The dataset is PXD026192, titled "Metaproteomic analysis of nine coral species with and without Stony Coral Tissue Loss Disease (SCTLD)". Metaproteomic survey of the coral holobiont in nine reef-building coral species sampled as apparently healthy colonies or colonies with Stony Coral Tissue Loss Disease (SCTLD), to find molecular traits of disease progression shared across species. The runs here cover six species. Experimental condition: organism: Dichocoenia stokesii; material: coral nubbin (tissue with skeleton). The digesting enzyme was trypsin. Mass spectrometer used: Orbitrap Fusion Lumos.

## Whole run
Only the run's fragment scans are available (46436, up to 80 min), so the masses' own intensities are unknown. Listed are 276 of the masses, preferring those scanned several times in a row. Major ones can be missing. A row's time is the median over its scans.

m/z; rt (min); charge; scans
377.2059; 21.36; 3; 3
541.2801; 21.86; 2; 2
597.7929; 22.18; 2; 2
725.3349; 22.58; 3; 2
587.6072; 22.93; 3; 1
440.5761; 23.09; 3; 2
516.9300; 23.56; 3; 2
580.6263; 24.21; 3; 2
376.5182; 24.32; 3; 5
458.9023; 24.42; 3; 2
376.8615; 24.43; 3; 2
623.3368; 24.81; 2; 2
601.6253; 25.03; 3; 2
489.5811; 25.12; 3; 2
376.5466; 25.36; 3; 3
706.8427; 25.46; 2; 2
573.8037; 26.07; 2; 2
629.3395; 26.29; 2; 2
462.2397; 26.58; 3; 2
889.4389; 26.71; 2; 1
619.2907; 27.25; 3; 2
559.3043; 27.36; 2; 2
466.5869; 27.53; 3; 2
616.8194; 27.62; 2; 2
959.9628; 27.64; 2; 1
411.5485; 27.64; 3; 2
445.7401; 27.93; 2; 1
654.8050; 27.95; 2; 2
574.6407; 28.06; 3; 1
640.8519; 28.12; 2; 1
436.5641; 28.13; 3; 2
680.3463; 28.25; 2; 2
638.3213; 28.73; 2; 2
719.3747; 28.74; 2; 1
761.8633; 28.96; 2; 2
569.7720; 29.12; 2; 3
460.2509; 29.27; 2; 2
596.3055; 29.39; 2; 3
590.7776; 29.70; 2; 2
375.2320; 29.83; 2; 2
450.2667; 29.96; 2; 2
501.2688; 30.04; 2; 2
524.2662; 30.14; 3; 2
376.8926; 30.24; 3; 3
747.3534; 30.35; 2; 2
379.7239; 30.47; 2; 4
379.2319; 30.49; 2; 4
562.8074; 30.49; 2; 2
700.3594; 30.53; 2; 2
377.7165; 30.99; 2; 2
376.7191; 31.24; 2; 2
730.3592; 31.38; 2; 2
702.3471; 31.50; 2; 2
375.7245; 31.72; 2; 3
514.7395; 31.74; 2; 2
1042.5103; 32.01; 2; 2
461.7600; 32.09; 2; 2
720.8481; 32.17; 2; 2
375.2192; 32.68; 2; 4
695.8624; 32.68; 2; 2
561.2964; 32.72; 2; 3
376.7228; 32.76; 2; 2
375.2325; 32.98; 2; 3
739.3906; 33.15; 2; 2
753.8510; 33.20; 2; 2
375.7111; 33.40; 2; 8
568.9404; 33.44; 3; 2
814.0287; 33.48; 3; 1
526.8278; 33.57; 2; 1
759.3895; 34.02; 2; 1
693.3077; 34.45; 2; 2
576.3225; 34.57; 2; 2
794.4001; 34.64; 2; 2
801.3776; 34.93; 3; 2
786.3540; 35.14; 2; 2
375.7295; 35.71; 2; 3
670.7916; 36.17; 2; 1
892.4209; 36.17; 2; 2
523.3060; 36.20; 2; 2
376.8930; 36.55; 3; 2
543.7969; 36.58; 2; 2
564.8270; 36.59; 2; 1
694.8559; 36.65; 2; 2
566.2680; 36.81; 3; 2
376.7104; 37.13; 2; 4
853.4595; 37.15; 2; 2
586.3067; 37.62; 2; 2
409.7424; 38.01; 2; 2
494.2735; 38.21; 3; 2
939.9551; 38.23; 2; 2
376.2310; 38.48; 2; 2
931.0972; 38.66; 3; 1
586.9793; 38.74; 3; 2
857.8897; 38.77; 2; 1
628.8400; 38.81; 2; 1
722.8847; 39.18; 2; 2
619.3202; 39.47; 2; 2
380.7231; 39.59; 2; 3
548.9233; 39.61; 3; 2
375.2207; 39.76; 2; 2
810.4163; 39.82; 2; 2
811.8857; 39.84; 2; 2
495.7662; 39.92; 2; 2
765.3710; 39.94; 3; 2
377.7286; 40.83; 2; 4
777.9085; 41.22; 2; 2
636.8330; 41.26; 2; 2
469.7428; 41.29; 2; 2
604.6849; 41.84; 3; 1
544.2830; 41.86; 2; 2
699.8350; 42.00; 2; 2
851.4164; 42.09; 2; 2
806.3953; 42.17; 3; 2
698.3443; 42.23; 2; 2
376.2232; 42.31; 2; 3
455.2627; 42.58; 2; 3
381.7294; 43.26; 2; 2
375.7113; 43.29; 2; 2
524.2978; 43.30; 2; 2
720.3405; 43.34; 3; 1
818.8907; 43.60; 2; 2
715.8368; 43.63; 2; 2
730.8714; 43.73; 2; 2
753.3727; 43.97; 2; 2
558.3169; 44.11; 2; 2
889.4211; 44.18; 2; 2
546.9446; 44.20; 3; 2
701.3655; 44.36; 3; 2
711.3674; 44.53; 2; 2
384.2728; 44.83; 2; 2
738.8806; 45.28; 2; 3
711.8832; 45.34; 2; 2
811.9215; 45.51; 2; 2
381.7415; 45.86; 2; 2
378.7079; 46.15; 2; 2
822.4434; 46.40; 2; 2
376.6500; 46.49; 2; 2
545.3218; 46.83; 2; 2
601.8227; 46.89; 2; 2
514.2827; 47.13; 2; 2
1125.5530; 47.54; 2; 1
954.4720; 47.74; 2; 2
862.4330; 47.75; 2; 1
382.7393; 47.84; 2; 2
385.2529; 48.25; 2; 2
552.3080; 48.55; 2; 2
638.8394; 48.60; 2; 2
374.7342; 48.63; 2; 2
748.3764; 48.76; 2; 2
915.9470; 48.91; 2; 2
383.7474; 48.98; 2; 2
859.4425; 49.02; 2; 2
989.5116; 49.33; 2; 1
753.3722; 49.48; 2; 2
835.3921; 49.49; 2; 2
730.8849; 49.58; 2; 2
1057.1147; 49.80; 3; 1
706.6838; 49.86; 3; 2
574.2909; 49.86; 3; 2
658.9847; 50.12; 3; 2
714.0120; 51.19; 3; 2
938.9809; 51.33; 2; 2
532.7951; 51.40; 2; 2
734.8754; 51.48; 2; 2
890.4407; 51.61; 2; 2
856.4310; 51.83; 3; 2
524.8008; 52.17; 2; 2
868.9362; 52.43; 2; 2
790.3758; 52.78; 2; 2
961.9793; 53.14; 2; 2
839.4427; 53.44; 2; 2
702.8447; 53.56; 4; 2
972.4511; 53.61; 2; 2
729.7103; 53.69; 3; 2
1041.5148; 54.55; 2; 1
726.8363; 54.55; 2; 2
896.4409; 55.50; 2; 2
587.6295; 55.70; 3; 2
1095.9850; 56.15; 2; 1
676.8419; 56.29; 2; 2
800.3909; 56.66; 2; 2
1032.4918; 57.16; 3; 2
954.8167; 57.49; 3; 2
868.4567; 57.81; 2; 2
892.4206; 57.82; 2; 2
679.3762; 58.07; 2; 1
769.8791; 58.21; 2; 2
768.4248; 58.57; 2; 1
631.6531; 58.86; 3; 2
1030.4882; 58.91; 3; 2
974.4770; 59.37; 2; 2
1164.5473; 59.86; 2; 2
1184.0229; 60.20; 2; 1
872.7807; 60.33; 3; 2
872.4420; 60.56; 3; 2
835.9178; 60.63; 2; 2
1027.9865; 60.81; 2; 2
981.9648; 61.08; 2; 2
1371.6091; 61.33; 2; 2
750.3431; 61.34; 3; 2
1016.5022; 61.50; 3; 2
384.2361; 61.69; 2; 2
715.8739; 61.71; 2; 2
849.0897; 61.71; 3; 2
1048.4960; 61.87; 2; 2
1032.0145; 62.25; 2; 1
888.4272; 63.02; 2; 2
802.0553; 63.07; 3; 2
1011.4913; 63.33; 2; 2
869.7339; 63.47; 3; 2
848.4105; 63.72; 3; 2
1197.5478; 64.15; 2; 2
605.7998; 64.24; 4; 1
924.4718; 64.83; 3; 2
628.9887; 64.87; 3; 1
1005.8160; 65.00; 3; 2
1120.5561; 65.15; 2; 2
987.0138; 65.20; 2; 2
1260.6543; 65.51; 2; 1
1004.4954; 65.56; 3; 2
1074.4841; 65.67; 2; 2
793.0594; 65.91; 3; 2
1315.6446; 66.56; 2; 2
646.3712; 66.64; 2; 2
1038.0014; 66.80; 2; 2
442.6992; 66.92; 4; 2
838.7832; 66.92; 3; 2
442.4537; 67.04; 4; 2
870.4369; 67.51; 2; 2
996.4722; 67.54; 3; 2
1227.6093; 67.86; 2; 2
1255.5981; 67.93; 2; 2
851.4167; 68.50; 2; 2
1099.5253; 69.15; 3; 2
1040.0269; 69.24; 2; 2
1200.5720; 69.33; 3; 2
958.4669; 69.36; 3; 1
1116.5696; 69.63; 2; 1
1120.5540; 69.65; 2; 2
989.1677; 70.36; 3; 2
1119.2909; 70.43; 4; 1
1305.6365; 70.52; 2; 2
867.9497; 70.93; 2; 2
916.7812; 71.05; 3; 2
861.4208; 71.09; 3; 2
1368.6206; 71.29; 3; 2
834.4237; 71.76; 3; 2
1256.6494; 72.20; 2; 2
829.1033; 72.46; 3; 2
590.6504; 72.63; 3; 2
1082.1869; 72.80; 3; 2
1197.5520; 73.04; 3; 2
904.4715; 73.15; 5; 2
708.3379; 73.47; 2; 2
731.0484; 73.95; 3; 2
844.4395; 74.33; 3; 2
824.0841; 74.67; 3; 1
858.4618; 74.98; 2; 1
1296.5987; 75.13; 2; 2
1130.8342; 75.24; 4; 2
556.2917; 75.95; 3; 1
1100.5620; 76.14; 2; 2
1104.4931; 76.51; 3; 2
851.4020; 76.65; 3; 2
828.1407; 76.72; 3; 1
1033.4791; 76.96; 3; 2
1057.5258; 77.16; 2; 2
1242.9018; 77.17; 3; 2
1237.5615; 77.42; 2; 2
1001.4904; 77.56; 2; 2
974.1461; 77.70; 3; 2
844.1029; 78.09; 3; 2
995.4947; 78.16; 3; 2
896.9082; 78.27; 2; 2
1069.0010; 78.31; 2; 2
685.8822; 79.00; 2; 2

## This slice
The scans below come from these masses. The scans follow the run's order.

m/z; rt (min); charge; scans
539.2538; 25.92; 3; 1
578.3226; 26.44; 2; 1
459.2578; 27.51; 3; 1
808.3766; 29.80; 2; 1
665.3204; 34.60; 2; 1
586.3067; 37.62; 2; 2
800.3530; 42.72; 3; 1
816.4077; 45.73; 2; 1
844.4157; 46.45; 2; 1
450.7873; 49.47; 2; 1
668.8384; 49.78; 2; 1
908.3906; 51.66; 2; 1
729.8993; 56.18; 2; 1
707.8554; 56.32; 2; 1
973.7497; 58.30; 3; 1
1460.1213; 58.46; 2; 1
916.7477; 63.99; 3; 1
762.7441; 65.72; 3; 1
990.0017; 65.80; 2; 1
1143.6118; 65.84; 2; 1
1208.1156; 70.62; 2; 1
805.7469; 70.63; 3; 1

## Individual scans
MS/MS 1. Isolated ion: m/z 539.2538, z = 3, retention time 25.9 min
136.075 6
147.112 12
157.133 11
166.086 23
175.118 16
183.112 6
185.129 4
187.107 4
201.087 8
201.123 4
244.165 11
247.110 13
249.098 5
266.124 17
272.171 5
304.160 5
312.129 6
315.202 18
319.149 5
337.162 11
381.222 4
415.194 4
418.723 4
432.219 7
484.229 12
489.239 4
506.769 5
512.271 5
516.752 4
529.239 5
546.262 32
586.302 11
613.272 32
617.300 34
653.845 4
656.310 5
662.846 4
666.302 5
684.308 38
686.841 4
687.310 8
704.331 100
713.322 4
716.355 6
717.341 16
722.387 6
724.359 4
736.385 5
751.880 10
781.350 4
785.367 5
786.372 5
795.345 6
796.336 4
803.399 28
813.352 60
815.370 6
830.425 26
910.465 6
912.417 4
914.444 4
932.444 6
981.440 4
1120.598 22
Rank 1: HQAFEAEVSANQER [99%]
Peaks accounted for:
704.331: y6+
813.352: b7+
684.308: b6+
617.300: y5+
546.262: y4+
613.272: b5+
803.399: y7+
266.124: b2+
175.118: y1+
484.229: b4+
337.162: b3+
687.310: y6-NH3+
201.087: int EA
432.219: y3+
795.345: b7-H2O+
932.444: y8+
656.310: a6+
304.160: y2+
666.302: b6-H2O+
529.239: y4-NH3+
249.098: b2-NH3+
786.372: y7-NH3+
319.149: b3-H2O+
187.107: int VS
912.417: b8+
981.440: b9-H2O+
415.194: y3-NH3+

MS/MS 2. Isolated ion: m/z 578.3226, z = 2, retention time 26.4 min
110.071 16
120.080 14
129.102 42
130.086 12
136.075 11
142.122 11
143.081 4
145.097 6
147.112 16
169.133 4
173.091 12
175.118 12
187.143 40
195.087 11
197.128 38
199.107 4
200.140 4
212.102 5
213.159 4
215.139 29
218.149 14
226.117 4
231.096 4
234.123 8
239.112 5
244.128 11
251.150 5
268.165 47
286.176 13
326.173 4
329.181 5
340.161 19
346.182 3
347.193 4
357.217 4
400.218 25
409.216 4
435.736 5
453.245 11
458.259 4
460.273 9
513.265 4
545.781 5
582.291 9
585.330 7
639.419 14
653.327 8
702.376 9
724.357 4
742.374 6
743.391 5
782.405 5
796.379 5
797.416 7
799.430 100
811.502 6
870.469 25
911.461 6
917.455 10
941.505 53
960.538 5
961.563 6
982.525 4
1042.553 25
Rank 1: ITAAPNQIEAK [99%]
Peaks accounted for:
799.430: y7+
941.505: y9+
268.165: b3-H2O+
129.102: y1-H2O+
187.143: a2+
197.128: b2-H2O+
215.139: b2+
400.218: y7++
870.469: y8+
1042.553: y10+
340.161: int PNQ
147.112: y1+
218.149: y2+
286.176: b3+
173.091: int TA
130.086: y1-NH3+
453.245: int PNQI
244.128: int TAA
582.291: int PNQIE
460.273: y4+
702.376: y6+
653.327: int PNQIEA
145.097: int TA-CO
435.736: y8++
212.102: int PN
329.181: y3-H2O+
782.405: y7-NH3+
513.265: y10-NH3++
200.140: y2-H2O+
357.217: b4+
143.081: int AA
226.117: int TAA-H2O
347.193: y3+

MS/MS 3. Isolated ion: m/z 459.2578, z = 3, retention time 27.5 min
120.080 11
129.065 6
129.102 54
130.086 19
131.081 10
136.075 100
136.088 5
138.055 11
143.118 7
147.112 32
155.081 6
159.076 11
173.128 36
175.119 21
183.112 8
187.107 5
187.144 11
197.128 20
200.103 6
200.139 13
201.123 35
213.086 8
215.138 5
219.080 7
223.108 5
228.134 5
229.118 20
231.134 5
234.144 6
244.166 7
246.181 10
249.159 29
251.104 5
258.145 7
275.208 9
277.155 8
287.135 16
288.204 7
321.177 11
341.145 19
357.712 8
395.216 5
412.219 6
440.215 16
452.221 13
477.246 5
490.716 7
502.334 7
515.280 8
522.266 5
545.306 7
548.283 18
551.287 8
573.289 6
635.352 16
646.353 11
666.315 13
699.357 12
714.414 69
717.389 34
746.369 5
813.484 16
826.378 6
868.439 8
Rank 1: LYSAQVPDQVKK [99%]
Peaks accounted for:
136.075: Imm-Y
714.414: y6+
129.102: y1-H2O+
147.112: y1+
249.159: a2+
130.086: y1-NH3+
341.145: int PDQ
813.484: y7+
287.135: int SAQ
440.215: int QVPD
275.208: y2+
357.712: y6++
277.155: b2+
502.334: y4+

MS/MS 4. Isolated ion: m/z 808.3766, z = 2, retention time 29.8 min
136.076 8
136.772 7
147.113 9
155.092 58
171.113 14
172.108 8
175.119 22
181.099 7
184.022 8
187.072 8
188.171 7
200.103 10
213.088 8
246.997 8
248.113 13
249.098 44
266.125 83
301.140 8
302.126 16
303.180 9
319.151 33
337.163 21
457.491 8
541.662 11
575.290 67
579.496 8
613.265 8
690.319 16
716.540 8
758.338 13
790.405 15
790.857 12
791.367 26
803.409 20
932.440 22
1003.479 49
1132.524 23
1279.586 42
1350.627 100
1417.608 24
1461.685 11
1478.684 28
Same neutral mass as scan 1, in a different charge state, but 4 min later. Recurring here: scan 1's b2+, b3+, b5+, y1+, y7+ and y8+.
Rank 1: HQAFEAEVSANQER [99%]
Peaks accounted for:
1350.627: y12+
266.125: b2+
1003.479: y9+
249.098: b2-NH3+
1279.586: y11+
319.151: b3-H2O+
1478.684: y13+
1132.524: y10+
175.119: y1+
932.440: y8+
337.163: b3+
803.409: y7+
248.113: b2-H2O+
200.103: int QA
613.265: b5+
172.108: int QA-CO

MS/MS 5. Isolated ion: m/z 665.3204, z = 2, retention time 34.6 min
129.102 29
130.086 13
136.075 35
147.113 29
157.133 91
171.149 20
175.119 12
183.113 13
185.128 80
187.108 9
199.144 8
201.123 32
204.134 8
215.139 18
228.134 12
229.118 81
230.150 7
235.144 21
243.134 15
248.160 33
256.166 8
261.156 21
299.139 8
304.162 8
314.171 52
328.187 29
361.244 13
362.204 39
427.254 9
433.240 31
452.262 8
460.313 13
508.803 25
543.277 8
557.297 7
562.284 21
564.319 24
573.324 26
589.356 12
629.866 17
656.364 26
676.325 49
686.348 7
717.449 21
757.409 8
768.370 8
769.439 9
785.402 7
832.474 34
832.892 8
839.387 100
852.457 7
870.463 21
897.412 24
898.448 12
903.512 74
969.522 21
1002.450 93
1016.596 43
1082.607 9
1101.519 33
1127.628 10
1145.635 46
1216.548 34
Rank 1: IDVYYNEATGGK [99%]
Peaks accounted for:
839.387: y8+
1002.450: y9+
229.118: b2+
676.325: y7+
362.204: y4+
136.075: Imm-Y
1216.548: y11+
1101.519: y10+
201.123: a2+
433.240: y5+
129.102: y1-H2O+
328.187: b3+
147.113: y1+
261.156: y3+
562.284: y6+
130.086: y1-NH3+
187.108: y2-NH3+
204.134: y2+

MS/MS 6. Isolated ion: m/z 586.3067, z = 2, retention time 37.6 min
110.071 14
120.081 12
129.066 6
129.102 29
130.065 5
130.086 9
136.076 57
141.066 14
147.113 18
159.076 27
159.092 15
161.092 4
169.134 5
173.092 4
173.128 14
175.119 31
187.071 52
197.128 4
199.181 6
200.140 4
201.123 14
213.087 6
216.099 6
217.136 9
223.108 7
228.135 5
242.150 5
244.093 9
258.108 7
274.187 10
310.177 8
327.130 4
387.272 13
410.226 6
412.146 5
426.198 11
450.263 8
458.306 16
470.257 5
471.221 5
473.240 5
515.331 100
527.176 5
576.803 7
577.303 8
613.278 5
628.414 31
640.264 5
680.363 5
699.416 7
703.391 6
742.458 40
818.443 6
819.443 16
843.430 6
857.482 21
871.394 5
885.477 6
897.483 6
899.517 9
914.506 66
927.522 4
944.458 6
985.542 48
Rank 1: GEAGDNLGALVR [99%]
Peaks accounted for:
515.331: y5+
914.506: y9+
187.071: b2+
985.542: y10+
742.458: y7+
175.119: y1+
628.414: y6+
159.076: a2+
857.482: y8+
458.306: y4+
387.272: y3+
274.187: y2+
244.093: int AGD
577.303: p-H2O++
258.108: b3+
897.483: y9-NH3+
129.066: int AG
527.176: b6-NH3+
242.150: int LGA
228.135: int NL
412.146: b5-H2O+
200.140: int NL-CO

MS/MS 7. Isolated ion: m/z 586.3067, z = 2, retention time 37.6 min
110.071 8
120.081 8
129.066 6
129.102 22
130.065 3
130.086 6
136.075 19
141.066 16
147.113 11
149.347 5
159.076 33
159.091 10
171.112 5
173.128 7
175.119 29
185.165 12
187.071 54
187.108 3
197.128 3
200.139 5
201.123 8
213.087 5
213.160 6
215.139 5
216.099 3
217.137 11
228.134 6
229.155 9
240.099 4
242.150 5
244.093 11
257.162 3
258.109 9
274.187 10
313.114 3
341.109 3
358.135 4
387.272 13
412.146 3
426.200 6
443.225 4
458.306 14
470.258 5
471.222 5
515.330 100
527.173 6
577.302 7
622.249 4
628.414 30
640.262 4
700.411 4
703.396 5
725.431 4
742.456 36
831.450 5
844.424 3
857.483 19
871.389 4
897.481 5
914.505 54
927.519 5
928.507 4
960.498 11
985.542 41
Same precursor as scan 6 and at about the same time. Shared peaks include that scan's y3+, y4+, y5+, y6+, y7+, y8+, y9+ and y10+.
Rank 1: GEAGDNLGALVR [99%]
Peaks accounted for:
515.330: y5+
187.071: b2+
914.505: y9+
985.542: y10+
742.456: y7+
159.076: a2+
628.414: y6+
175.119: y1+
857.483: y8+
458.306: y4+
387.272: y3+
185.165: int LV-CO
244.093: int AGD
274.187: y2+
258.109: b3+
577.302: p-H2O++
213.160: int LV
129.066: int AG
228.134: int NL
527.173: b6-NH3+
897.481: y9-NH3+
200.139: int NL-CO
171.112: int LG
242.150: int LGA
725.431: y7-NH3+
640.262: b7-NH3+
358.135: int AGDN
240.099: b3-H2O+
257.162: y2-NH3+
412.146: b5-H2O+

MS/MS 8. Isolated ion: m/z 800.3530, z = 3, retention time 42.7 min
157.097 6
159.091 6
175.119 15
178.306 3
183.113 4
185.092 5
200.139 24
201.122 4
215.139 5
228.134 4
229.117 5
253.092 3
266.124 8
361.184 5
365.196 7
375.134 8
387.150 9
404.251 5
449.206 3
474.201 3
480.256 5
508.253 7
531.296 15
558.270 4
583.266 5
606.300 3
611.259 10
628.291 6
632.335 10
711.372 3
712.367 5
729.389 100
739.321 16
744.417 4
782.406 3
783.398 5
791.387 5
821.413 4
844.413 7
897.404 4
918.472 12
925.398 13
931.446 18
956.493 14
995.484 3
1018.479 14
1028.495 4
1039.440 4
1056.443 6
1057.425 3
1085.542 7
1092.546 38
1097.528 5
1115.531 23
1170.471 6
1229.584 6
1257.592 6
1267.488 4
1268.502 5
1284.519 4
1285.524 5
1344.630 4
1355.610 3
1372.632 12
Rank 1: unassigned

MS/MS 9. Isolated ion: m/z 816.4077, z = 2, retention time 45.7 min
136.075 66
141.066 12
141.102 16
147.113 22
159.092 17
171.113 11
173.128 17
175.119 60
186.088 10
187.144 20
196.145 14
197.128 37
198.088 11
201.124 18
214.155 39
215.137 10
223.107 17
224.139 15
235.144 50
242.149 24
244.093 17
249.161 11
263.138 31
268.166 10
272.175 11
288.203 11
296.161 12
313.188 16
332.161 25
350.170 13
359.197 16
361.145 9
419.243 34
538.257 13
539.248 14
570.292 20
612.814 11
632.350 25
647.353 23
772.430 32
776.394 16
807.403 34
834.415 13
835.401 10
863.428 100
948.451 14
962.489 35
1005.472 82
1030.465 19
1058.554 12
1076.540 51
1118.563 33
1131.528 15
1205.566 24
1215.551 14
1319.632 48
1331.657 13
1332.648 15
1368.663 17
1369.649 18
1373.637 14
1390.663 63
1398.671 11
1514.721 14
Rank 1: QLANENVSELDMIR [99%]
Peaks accounted for:
863.428: y7+
1390.663: y12+
175.119: y1+
1076.540: y9+
1319.632: y11+
214.155: a2+
962.489: y8+
419.243: y3+
807.403: p-H2O++
242.149: b2+
647.353: y5+
244.093: int NE
776.394: y6+
313.188: b3+
224.139: b2-H2O+
539.248: b5-NH3+
1373.637: y12-NH3+
538.257: b5-H2O+
296.161: b3-NH3+
288.203: y2+
186.088: int AN

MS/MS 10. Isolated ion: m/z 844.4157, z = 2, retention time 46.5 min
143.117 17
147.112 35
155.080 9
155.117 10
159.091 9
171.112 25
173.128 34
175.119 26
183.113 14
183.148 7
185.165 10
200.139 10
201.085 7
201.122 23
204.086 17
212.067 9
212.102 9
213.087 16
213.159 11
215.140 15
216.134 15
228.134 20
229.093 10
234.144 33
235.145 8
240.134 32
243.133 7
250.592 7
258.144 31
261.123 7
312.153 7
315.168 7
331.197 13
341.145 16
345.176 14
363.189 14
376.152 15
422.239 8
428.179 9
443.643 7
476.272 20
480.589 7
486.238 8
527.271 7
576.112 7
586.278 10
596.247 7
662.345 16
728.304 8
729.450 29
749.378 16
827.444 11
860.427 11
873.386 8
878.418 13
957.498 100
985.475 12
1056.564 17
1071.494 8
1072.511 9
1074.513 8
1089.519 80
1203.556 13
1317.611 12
Rank 1: GLSINNPNESWLESK [99%]
Peaks accounted for:
1089.519: y9+
147.112: y1+
173.128: int LS-CO
234.144: y2+
240.134: b3-H2O+
258.144: b3+
171.112: b2+
201.122: int LS
228.134: int IN
476.272: y4+
143.117: a2+
662.345: y5+
749.378: y6+
341.145: int PNE
216.134: y2-H2O+
215.140: int LE-CO
183.113: int LS-H2O
345.176: y3-H2O+
363.189: y3+
1203.556: y10+
878.418: y7+
1317.611: y11+
860.427: y7-H2O+
200.139: int IN-CO
229.093: int NN
1072.511: y9-NH3+
428.179: int PNES
159.091: Imm-W
212.102: int NP
1071.494: y9-H2O+
315.168: int SIN
243.133: int LE

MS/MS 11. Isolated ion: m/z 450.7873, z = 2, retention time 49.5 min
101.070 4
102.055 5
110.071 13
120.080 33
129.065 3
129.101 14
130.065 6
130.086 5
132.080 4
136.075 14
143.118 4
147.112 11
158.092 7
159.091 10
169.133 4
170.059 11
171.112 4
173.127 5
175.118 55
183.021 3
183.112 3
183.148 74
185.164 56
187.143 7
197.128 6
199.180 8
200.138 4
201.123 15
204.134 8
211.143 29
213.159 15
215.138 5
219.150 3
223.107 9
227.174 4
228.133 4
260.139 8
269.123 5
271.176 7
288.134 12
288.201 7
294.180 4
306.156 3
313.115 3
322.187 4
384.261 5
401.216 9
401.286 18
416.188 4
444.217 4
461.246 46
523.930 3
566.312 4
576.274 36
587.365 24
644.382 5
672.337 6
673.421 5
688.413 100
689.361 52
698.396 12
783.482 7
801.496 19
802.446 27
Rank 1: VLTWLIR [95%]
Peaks accounted for:
688.413: y5+
185.164: a2+
175.118: y1+
587.365: y4+
801.496: y6+
401.286: y3+
213.159: b2+
159.091: Imm-W
401.216: int LTW
783.482: y6-H2O+
158.092: y1-NH3+
288.201: y2+
271.176: y2-NH3+
384.261: y3-NH3+

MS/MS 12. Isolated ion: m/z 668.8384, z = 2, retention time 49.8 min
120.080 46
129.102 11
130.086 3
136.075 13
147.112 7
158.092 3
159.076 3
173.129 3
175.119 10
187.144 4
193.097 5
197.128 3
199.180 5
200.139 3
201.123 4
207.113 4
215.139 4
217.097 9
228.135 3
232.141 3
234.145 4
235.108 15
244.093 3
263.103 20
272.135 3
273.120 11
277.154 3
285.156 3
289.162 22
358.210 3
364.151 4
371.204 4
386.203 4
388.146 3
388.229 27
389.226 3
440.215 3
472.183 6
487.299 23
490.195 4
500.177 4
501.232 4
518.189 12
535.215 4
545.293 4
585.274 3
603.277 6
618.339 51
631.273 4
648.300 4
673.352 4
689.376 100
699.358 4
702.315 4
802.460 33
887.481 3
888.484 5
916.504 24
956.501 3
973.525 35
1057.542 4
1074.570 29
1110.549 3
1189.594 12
Rank 1: FDTGNLAMVVGGR [99%]
Peaks accounted for:
689.376: y7+
618.339: y6+
120.080: Imm-F
973.525: y10+
802.460: y8+
1074.570: y11+
388.229: y4+
916.504: y9+
487.299: y5+
289.162: y3+
263.103: b2+
235.108: a2+
518.189: b5-NH3+
1189.594: y12+
273.120: int TGN
175.119: y1+
364.151: b3+
371.204: y4-NH3+
1057.542: y11-NH3+
631.273: b6-NH3+
386.203: int TGNL
648.300: b6+
535.215: b5+
702.315: b7-NH3+
272.135: y3-NH3+
159.076: int TG
956.501: y10-NH3+
285.156: int GNL
232.141: y2+
228.135: int NL
200.139: int NL-CO
158.092: y1-NH3+
388.146: int DTGN

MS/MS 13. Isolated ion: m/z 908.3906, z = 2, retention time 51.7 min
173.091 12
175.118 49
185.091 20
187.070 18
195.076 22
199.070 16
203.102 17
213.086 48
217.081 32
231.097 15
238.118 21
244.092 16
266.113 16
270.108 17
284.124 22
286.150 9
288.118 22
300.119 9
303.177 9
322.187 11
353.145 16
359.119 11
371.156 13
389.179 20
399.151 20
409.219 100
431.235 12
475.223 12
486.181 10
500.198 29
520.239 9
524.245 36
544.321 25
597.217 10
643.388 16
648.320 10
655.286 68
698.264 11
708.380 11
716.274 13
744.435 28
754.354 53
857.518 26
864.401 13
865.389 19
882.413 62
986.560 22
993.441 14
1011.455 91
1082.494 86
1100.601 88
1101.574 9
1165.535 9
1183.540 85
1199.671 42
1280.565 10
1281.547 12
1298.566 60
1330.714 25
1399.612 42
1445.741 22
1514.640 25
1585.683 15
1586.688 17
Rank 1: ETADTDTADQVMESFR [99%]
Peaks accounted for:
409.219: y3+
1011.455: y8+
1082.494: y9+
1183.540: y10+
1298.566: y11+
175.118: y1+
213.086: b2-H2O+
1399.612: y12+
217.081: int DT
500.198: b5-H2O+
1514.640: y13+
284.124: b3-H2O+
288.118: int TAD
399.151: b4-H2O+
187.070: int AD
270.108: int TAD-H2O
1586.688: y14+ isotope
203.102: a2+
199.070: int DT-H2O
244.092: int DQ
1585.683: y14+
231.097: b2+
993.441: y8-H2O+
716.274: b7-H2O+
1281.547: y11-NH3+
173.091: int TA
322.187: y2+
1280.565: y11-H2O+
1165.535: y10-H2O+

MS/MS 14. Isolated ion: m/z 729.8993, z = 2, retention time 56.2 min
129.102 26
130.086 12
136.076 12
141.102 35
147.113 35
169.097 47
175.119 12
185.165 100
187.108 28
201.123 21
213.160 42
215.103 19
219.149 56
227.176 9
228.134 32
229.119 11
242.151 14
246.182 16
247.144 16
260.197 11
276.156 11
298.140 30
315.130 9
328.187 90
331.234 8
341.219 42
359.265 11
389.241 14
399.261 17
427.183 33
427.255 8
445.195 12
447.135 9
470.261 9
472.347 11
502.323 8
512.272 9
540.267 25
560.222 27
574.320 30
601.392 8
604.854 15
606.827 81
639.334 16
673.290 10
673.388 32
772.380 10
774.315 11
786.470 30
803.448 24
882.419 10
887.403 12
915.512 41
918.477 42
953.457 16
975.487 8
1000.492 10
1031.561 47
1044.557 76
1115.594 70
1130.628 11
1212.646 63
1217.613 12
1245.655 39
Rank 1: VFPAEELVNE[Methyl]AVK [70%] / anything else [30%]
Peaks accounted for:
606.827: y11++
1044.557: y9+
1115.594: y10+
1212.646: y11+
219.149: a2+
915.512: y8+
147.113: y1+
427.183: int PAEE
673.388: y6+
574.320: y5+
298.140: int PAE
786.470: y7+
129.102: y1-H2O+
540.267: int PAEEL
639.334: int PAEELV
246.182: y2+
247.144: b2+
130.086: y1-NH3+
470.261: int LVNE[Methyl]

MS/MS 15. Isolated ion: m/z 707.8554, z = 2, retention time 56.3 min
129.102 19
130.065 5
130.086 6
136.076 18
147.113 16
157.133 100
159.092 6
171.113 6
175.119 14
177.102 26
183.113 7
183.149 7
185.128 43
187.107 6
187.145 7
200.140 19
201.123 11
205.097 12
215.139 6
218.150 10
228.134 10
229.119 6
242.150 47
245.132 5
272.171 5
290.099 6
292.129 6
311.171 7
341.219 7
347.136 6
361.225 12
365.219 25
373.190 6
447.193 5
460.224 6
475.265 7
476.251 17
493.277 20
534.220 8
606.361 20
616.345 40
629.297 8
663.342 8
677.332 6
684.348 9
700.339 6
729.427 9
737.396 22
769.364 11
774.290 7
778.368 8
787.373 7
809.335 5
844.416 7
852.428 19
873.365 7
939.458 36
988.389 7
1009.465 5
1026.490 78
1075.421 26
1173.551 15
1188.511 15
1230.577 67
Rank 1: ALGFSSDMLQFAK [99%]
Peaks accounted for:
157.133: a2+
1026.490: y9+
1230.577: y11+
242.150: b3+
185.128: b2+
939.458: y8+
177.102: int GF-CO
365.219: y3+
737.396: y6+
606.361: y5+
493.277: y4+
852.428: y7+
129.102: y1-H2O+
200.140: y2-H2O+
476.251: b5+
147.113: y1+
1173.551: y10+
205.097: int GF
201.123: y2-NH3+
218.150: y2+
475.265: y4-H2O+
290.099: int SSD
130.086: y1-NH3+
373.190: int MLQ
292.129: int GFS
171.113: int LG
447.193: int SDML
1009.465: y9-NH3+
245.132: int ML

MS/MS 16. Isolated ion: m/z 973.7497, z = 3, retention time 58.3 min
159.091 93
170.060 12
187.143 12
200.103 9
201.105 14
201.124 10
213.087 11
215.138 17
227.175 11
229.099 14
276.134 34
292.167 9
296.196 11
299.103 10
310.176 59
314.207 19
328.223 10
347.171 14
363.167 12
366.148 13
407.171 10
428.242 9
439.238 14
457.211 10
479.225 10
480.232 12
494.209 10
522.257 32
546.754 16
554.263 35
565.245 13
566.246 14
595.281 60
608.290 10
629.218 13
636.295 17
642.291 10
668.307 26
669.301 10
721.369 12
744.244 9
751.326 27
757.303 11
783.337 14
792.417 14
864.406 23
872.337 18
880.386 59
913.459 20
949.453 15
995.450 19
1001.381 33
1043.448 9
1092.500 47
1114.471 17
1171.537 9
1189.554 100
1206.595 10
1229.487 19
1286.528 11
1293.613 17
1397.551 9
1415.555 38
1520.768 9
Rank 1: KPDDWDDEIDGEWEPPMIDNPDYK [99%]
Peaks accounted for:
1189.554: y10+
159.091: Imm-W
595.281: y10++
310.176: y2+
1092.500: y9+
1415.555: b12+
554.263: int PPMID
1001.381: b8+
522.257: y4+
751.326: y6+
668.307: int PPMIDN
864.406: y7+
995.450: y8+
1229.487: b10+
872.337: b7+
636.295: y5+
1114.471: b9+
546.754: y9++
229.099: int PM
439.238: int PPMI
201.105: int PM-CO
629.218: int PDDWD
213.087: int PD
757.303: b6+
1286.528: b11+
457.211: int PMID
642.291: b5+
1171.537: y10-H2O+
1397.551: b12-H2O+
744.244: int PDDWDD
292.167: y2-H2O+

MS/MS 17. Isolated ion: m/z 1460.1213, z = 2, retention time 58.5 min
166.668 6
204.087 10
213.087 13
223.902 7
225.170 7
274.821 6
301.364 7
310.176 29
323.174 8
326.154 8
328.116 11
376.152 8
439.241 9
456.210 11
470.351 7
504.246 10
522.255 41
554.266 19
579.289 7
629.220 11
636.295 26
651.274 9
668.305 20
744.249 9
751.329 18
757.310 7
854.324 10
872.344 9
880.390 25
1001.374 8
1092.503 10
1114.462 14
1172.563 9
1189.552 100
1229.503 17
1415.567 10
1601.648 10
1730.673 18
The same neutral mass as scan 16, at another charge and at about the same time. Shared peaks include that scan's b10+, b12+, y2+, y4+, y5+, y6+, y9+ and y10+.
Rank 1: KPDDWDDEIDGEWEPPMIDNPDYK [99%]
Peaks accounted for:
1189.552: y10+
522.255: y4+
310.176: y2+
636.295: y5+
668.305: int PPMIDN
554.266: int PPMID
1730.673: b14+
751.329: y6+
1229.503: b10+
1114.462: b9+
213.087: int PD
328.116: int PDD
629.220: int PDDWD
456.210: b4+
1601.648: b13+
1092.503: y9+
504.246: y4-H2O+
854.324: b7-H2O+
1415.567: b12+
439.241: int PPMI
744.249: int PDDWDD
872.344: b7+
326.154: int PPM
323.174: b3-H2O+
1001.374: b8+
376.152: int PDY
757.310: b6+

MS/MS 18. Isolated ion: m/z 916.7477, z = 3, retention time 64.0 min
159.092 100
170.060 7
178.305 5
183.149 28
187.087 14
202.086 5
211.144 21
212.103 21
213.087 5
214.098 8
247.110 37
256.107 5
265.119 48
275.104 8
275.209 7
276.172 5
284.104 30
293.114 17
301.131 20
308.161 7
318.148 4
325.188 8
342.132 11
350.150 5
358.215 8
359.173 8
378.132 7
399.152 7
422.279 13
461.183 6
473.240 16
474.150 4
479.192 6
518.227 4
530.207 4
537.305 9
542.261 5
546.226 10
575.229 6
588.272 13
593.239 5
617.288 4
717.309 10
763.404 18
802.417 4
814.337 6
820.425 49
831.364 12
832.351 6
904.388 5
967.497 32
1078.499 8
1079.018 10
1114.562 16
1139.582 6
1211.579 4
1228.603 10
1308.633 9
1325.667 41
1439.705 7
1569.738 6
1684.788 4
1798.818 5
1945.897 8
Rank 1: EYWNPLFDDENPNFFGPEDFKK [99%]
Peaks accounted for:
159.092: Imm-W
820.425: y7+
265.119: a2+
1325.667: y11+
967.497: y8+
183.149: int PL-CO
211.144: int PL
212.103: int NP
301.131: int WN
763.404: y6+
293.114: b2+
473.240: int PLFD
1114.562: y9+
422.279: y3+
588.272: int PLFDD
342.132: int PED
717.309: int PLFDDE
1228.603: y10+
537.305: y4+
1308.633: y11-NH3+
275.104: b2-H2O+
325.188: int NPL
1078.499: y18++
358.215: int PLF
1945.897: y16+
359.173: int PNF
1439.705: y12+
378.132: int FDD
399.152: int GPED
275.209: y2+
461.183: b3-H2O+
479.192: b3+
575.229: b4-H2O+
276.172: int FK
1798.818: y15+
593.239: b4+
350.150: int YW
802.417: y7-H2O+
474.150: int DDEN
1211.579: y10-NH3+

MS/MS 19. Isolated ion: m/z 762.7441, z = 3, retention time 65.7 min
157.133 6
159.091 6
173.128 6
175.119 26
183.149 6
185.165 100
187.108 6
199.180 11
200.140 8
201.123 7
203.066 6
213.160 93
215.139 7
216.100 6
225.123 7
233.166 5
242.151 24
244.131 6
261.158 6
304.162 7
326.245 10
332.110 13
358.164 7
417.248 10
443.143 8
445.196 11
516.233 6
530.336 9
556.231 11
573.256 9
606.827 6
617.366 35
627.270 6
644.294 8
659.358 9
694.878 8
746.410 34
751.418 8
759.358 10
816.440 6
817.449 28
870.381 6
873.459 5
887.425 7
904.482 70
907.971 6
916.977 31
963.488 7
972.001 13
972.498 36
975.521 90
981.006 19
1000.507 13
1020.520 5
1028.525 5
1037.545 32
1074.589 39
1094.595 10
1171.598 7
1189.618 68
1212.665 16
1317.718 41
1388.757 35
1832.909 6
Rank 1: VLIQSDELAKDVASAESLLER [99%]
Peaks accounted for:
185.165: a2+
213.160: b2+
975.521: y9+
904.482: y8+
1189.618: y11+
1317.718: y12+
1074.589: y10+
972.498: y18-NH3++
1388.757: y13+
617.366: y5+
746.410: y6+
1037.545: y19++
916.977: y17++
817.449: y7+
175.119: y1+
242.151: int IQ
981.006: y18++
1212.665: b11+
332.110: int SDE
972.001: y18-H2O++
445.196: int SDEL
417.248: y3+
326.245: b3+
530.336: y4+
659.358: y12++
694.878: y13++
200.140: int AK
751.418: y14++
304.162: y2+
358.164: int DEL
201.123: int SL
1171.598: y11-H2O+
907.971: y17-H2O++
606.827: b11++
203.066: int SD
1832.909: y17+
244.131: int KD
173.128: int SL-CO
216.100: int QS
873.459: y16++
1028.525: y19-H2O++

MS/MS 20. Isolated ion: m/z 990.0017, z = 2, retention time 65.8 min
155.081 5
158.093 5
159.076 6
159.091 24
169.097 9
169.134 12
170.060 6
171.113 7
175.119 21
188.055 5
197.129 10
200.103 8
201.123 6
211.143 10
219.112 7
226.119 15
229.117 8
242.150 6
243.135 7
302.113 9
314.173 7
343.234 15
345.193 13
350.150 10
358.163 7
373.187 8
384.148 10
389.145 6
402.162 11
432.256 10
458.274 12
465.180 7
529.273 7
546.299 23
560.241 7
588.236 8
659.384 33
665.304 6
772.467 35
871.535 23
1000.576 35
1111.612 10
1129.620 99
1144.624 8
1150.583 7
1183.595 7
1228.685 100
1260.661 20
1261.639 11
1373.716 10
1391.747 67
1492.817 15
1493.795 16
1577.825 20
Rank 1: no confident match

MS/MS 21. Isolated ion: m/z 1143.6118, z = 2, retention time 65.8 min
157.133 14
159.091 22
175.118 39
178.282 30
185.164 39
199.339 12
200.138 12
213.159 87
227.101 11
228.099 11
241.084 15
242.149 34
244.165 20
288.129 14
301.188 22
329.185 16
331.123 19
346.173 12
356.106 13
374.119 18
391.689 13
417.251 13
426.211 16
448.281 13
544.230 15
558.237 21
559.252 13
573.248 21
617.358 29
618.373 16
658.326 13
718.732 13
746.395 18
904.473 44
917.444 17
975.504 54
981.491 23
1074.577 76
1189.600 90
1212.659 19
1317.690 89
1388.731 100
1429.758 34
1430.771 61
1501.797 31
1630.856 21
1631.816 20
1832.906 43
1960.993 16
The same neutral mass as scan 19, at another charge and at about the same time. Recurring here: that scan's y6+, y8+, y9+, y10+, y11+, y12+, y13+ and y17+.
Rank 1: VLIQSDELAKDVASAESLLER [99%]
Peaks accounted for:
1388.731: y13+
1189.600: y11+
1317.690: y12+
213.159: b2+
1074.577: y10+
975.504: y9+
904.473: y8+
1832.906: y17+
175.118: y1+
185.164: a2+
242.149: int IQ
1501.797: y14+
617.358: y5+
1630.856: y15+
1212.659: b11+
331.123: int QSD
746.395: y6+
1960.993: y18+
417.251: y3+
200.138: int AK

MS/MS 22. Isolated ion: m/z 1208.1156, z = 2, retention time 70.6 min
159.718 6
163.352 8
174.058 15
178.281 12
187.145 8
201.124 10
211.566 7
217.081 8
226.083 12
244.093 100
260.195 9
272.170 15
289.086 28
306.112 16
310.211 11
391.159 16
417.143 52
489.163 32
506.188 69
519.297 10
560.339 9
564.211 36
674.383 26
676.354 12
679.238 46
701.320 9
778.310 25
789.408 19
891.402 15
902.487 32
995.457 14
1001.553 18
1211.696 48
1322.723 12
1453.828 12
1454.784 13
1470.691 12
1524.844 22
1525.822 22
Rank 1: [Acetyl]-MDQFDVIANQPIVIDNGSGVIK [99%]
Peaks accounted for:
244.093: int DQ
506.188: int DQFD
417.143: b3+
1211.696: y12+
679.238: b5+
564.211: b4+
902.487: y9+
289.086: b2+
674.383: y7+
778.310: b6+
1524.844: y15+
789.408: y8+
1001.553: y10+
391.159: int DQF
174.058: b1+
891.402: b7+
1322.723: y13-NH3+
310.211: int PIV
560.339: y6+
260.195: y2+

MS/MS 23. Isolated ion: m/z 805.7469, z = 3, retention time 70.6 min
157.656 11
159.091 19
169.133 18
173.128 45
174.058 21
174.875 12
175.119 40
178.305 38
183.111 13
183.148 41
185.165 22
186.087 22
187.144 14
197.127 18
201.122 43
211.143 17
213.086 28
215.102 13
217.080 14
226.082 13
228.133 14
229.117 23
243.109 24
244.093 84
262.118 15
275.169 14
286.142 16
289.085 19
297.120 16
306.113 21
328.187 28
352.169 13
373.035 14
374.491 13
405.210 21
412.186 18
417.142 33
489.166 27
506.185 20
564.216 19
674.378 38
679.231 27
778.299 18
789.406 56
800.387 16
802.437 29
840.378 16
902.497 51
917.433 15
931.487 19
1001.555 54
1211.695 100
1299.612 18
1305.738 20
The same neutral mass as scan 22, at another charge and at about the same time. Shared peaks include scan 22's b4+, b5+, b6+, y7+, y8+, y9+, y10+ and y12+.
Rank 1: [Acetyl]-MDQFDVIANQPIVIDNGSGVIK [99%]
Peaks accounted for:
1211.695: y12+
789.406: y8+
1001.555: y10+
902.497: y9+
674.378: y7+
417.142: b3+
328.187: int DVI
679.231: b5+
174.058: b1+
506.185: int DQFD
564.216: b4+
289.085: b2+
778.299: b6+

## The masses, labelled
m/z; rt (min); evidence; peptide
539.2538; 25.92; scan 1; HQAFEAEVSANQER
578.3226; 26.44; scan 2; ITAAPNQIEAK
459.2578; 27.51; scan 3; LYSAQVPDQVKK
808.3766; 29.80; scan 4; HQAFEAEVSANQER
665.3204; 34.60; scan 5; IDVYYNEATGGK
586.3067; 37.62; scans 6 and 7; GEAGDNLGALVR
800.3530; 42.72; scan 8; unassigned
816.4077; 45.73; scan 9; QLANENVSELDMIR
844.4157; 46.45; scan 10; GLSINNPNESWLESK
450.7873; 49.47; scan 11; VLTWLIR
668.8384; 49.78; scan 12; FDTGNLAMVVGGR
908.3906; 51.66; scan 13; ETADTDTADQVMESFR
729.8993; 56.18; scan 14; VFPAEELVNE[Methyl]AVK (uncertain)
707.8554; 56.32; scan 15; ALGFSSDMLQFAK
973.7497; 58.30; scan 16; KPDDWDDEIDGEWEPPMIDNPDYK
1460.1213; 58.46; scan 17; KPDDWDDEIDGEWEPPMIDNPDYK
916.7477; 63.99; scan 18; EYWNPLFDDENPNFFGPEDFKK
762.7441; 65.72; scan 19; VLIQSDELAKDVASAESLLER
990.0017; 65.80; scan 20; unassigned
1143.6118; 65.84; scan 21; VLIQSDELAKDVASAESLLER
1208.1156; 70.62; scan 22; [Acetyl]-MDQFDVIANQPIVIDNGSGVIK
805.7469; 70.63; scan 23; [Acetyl]-MDQFDVIANQPIVIDNGSGVIK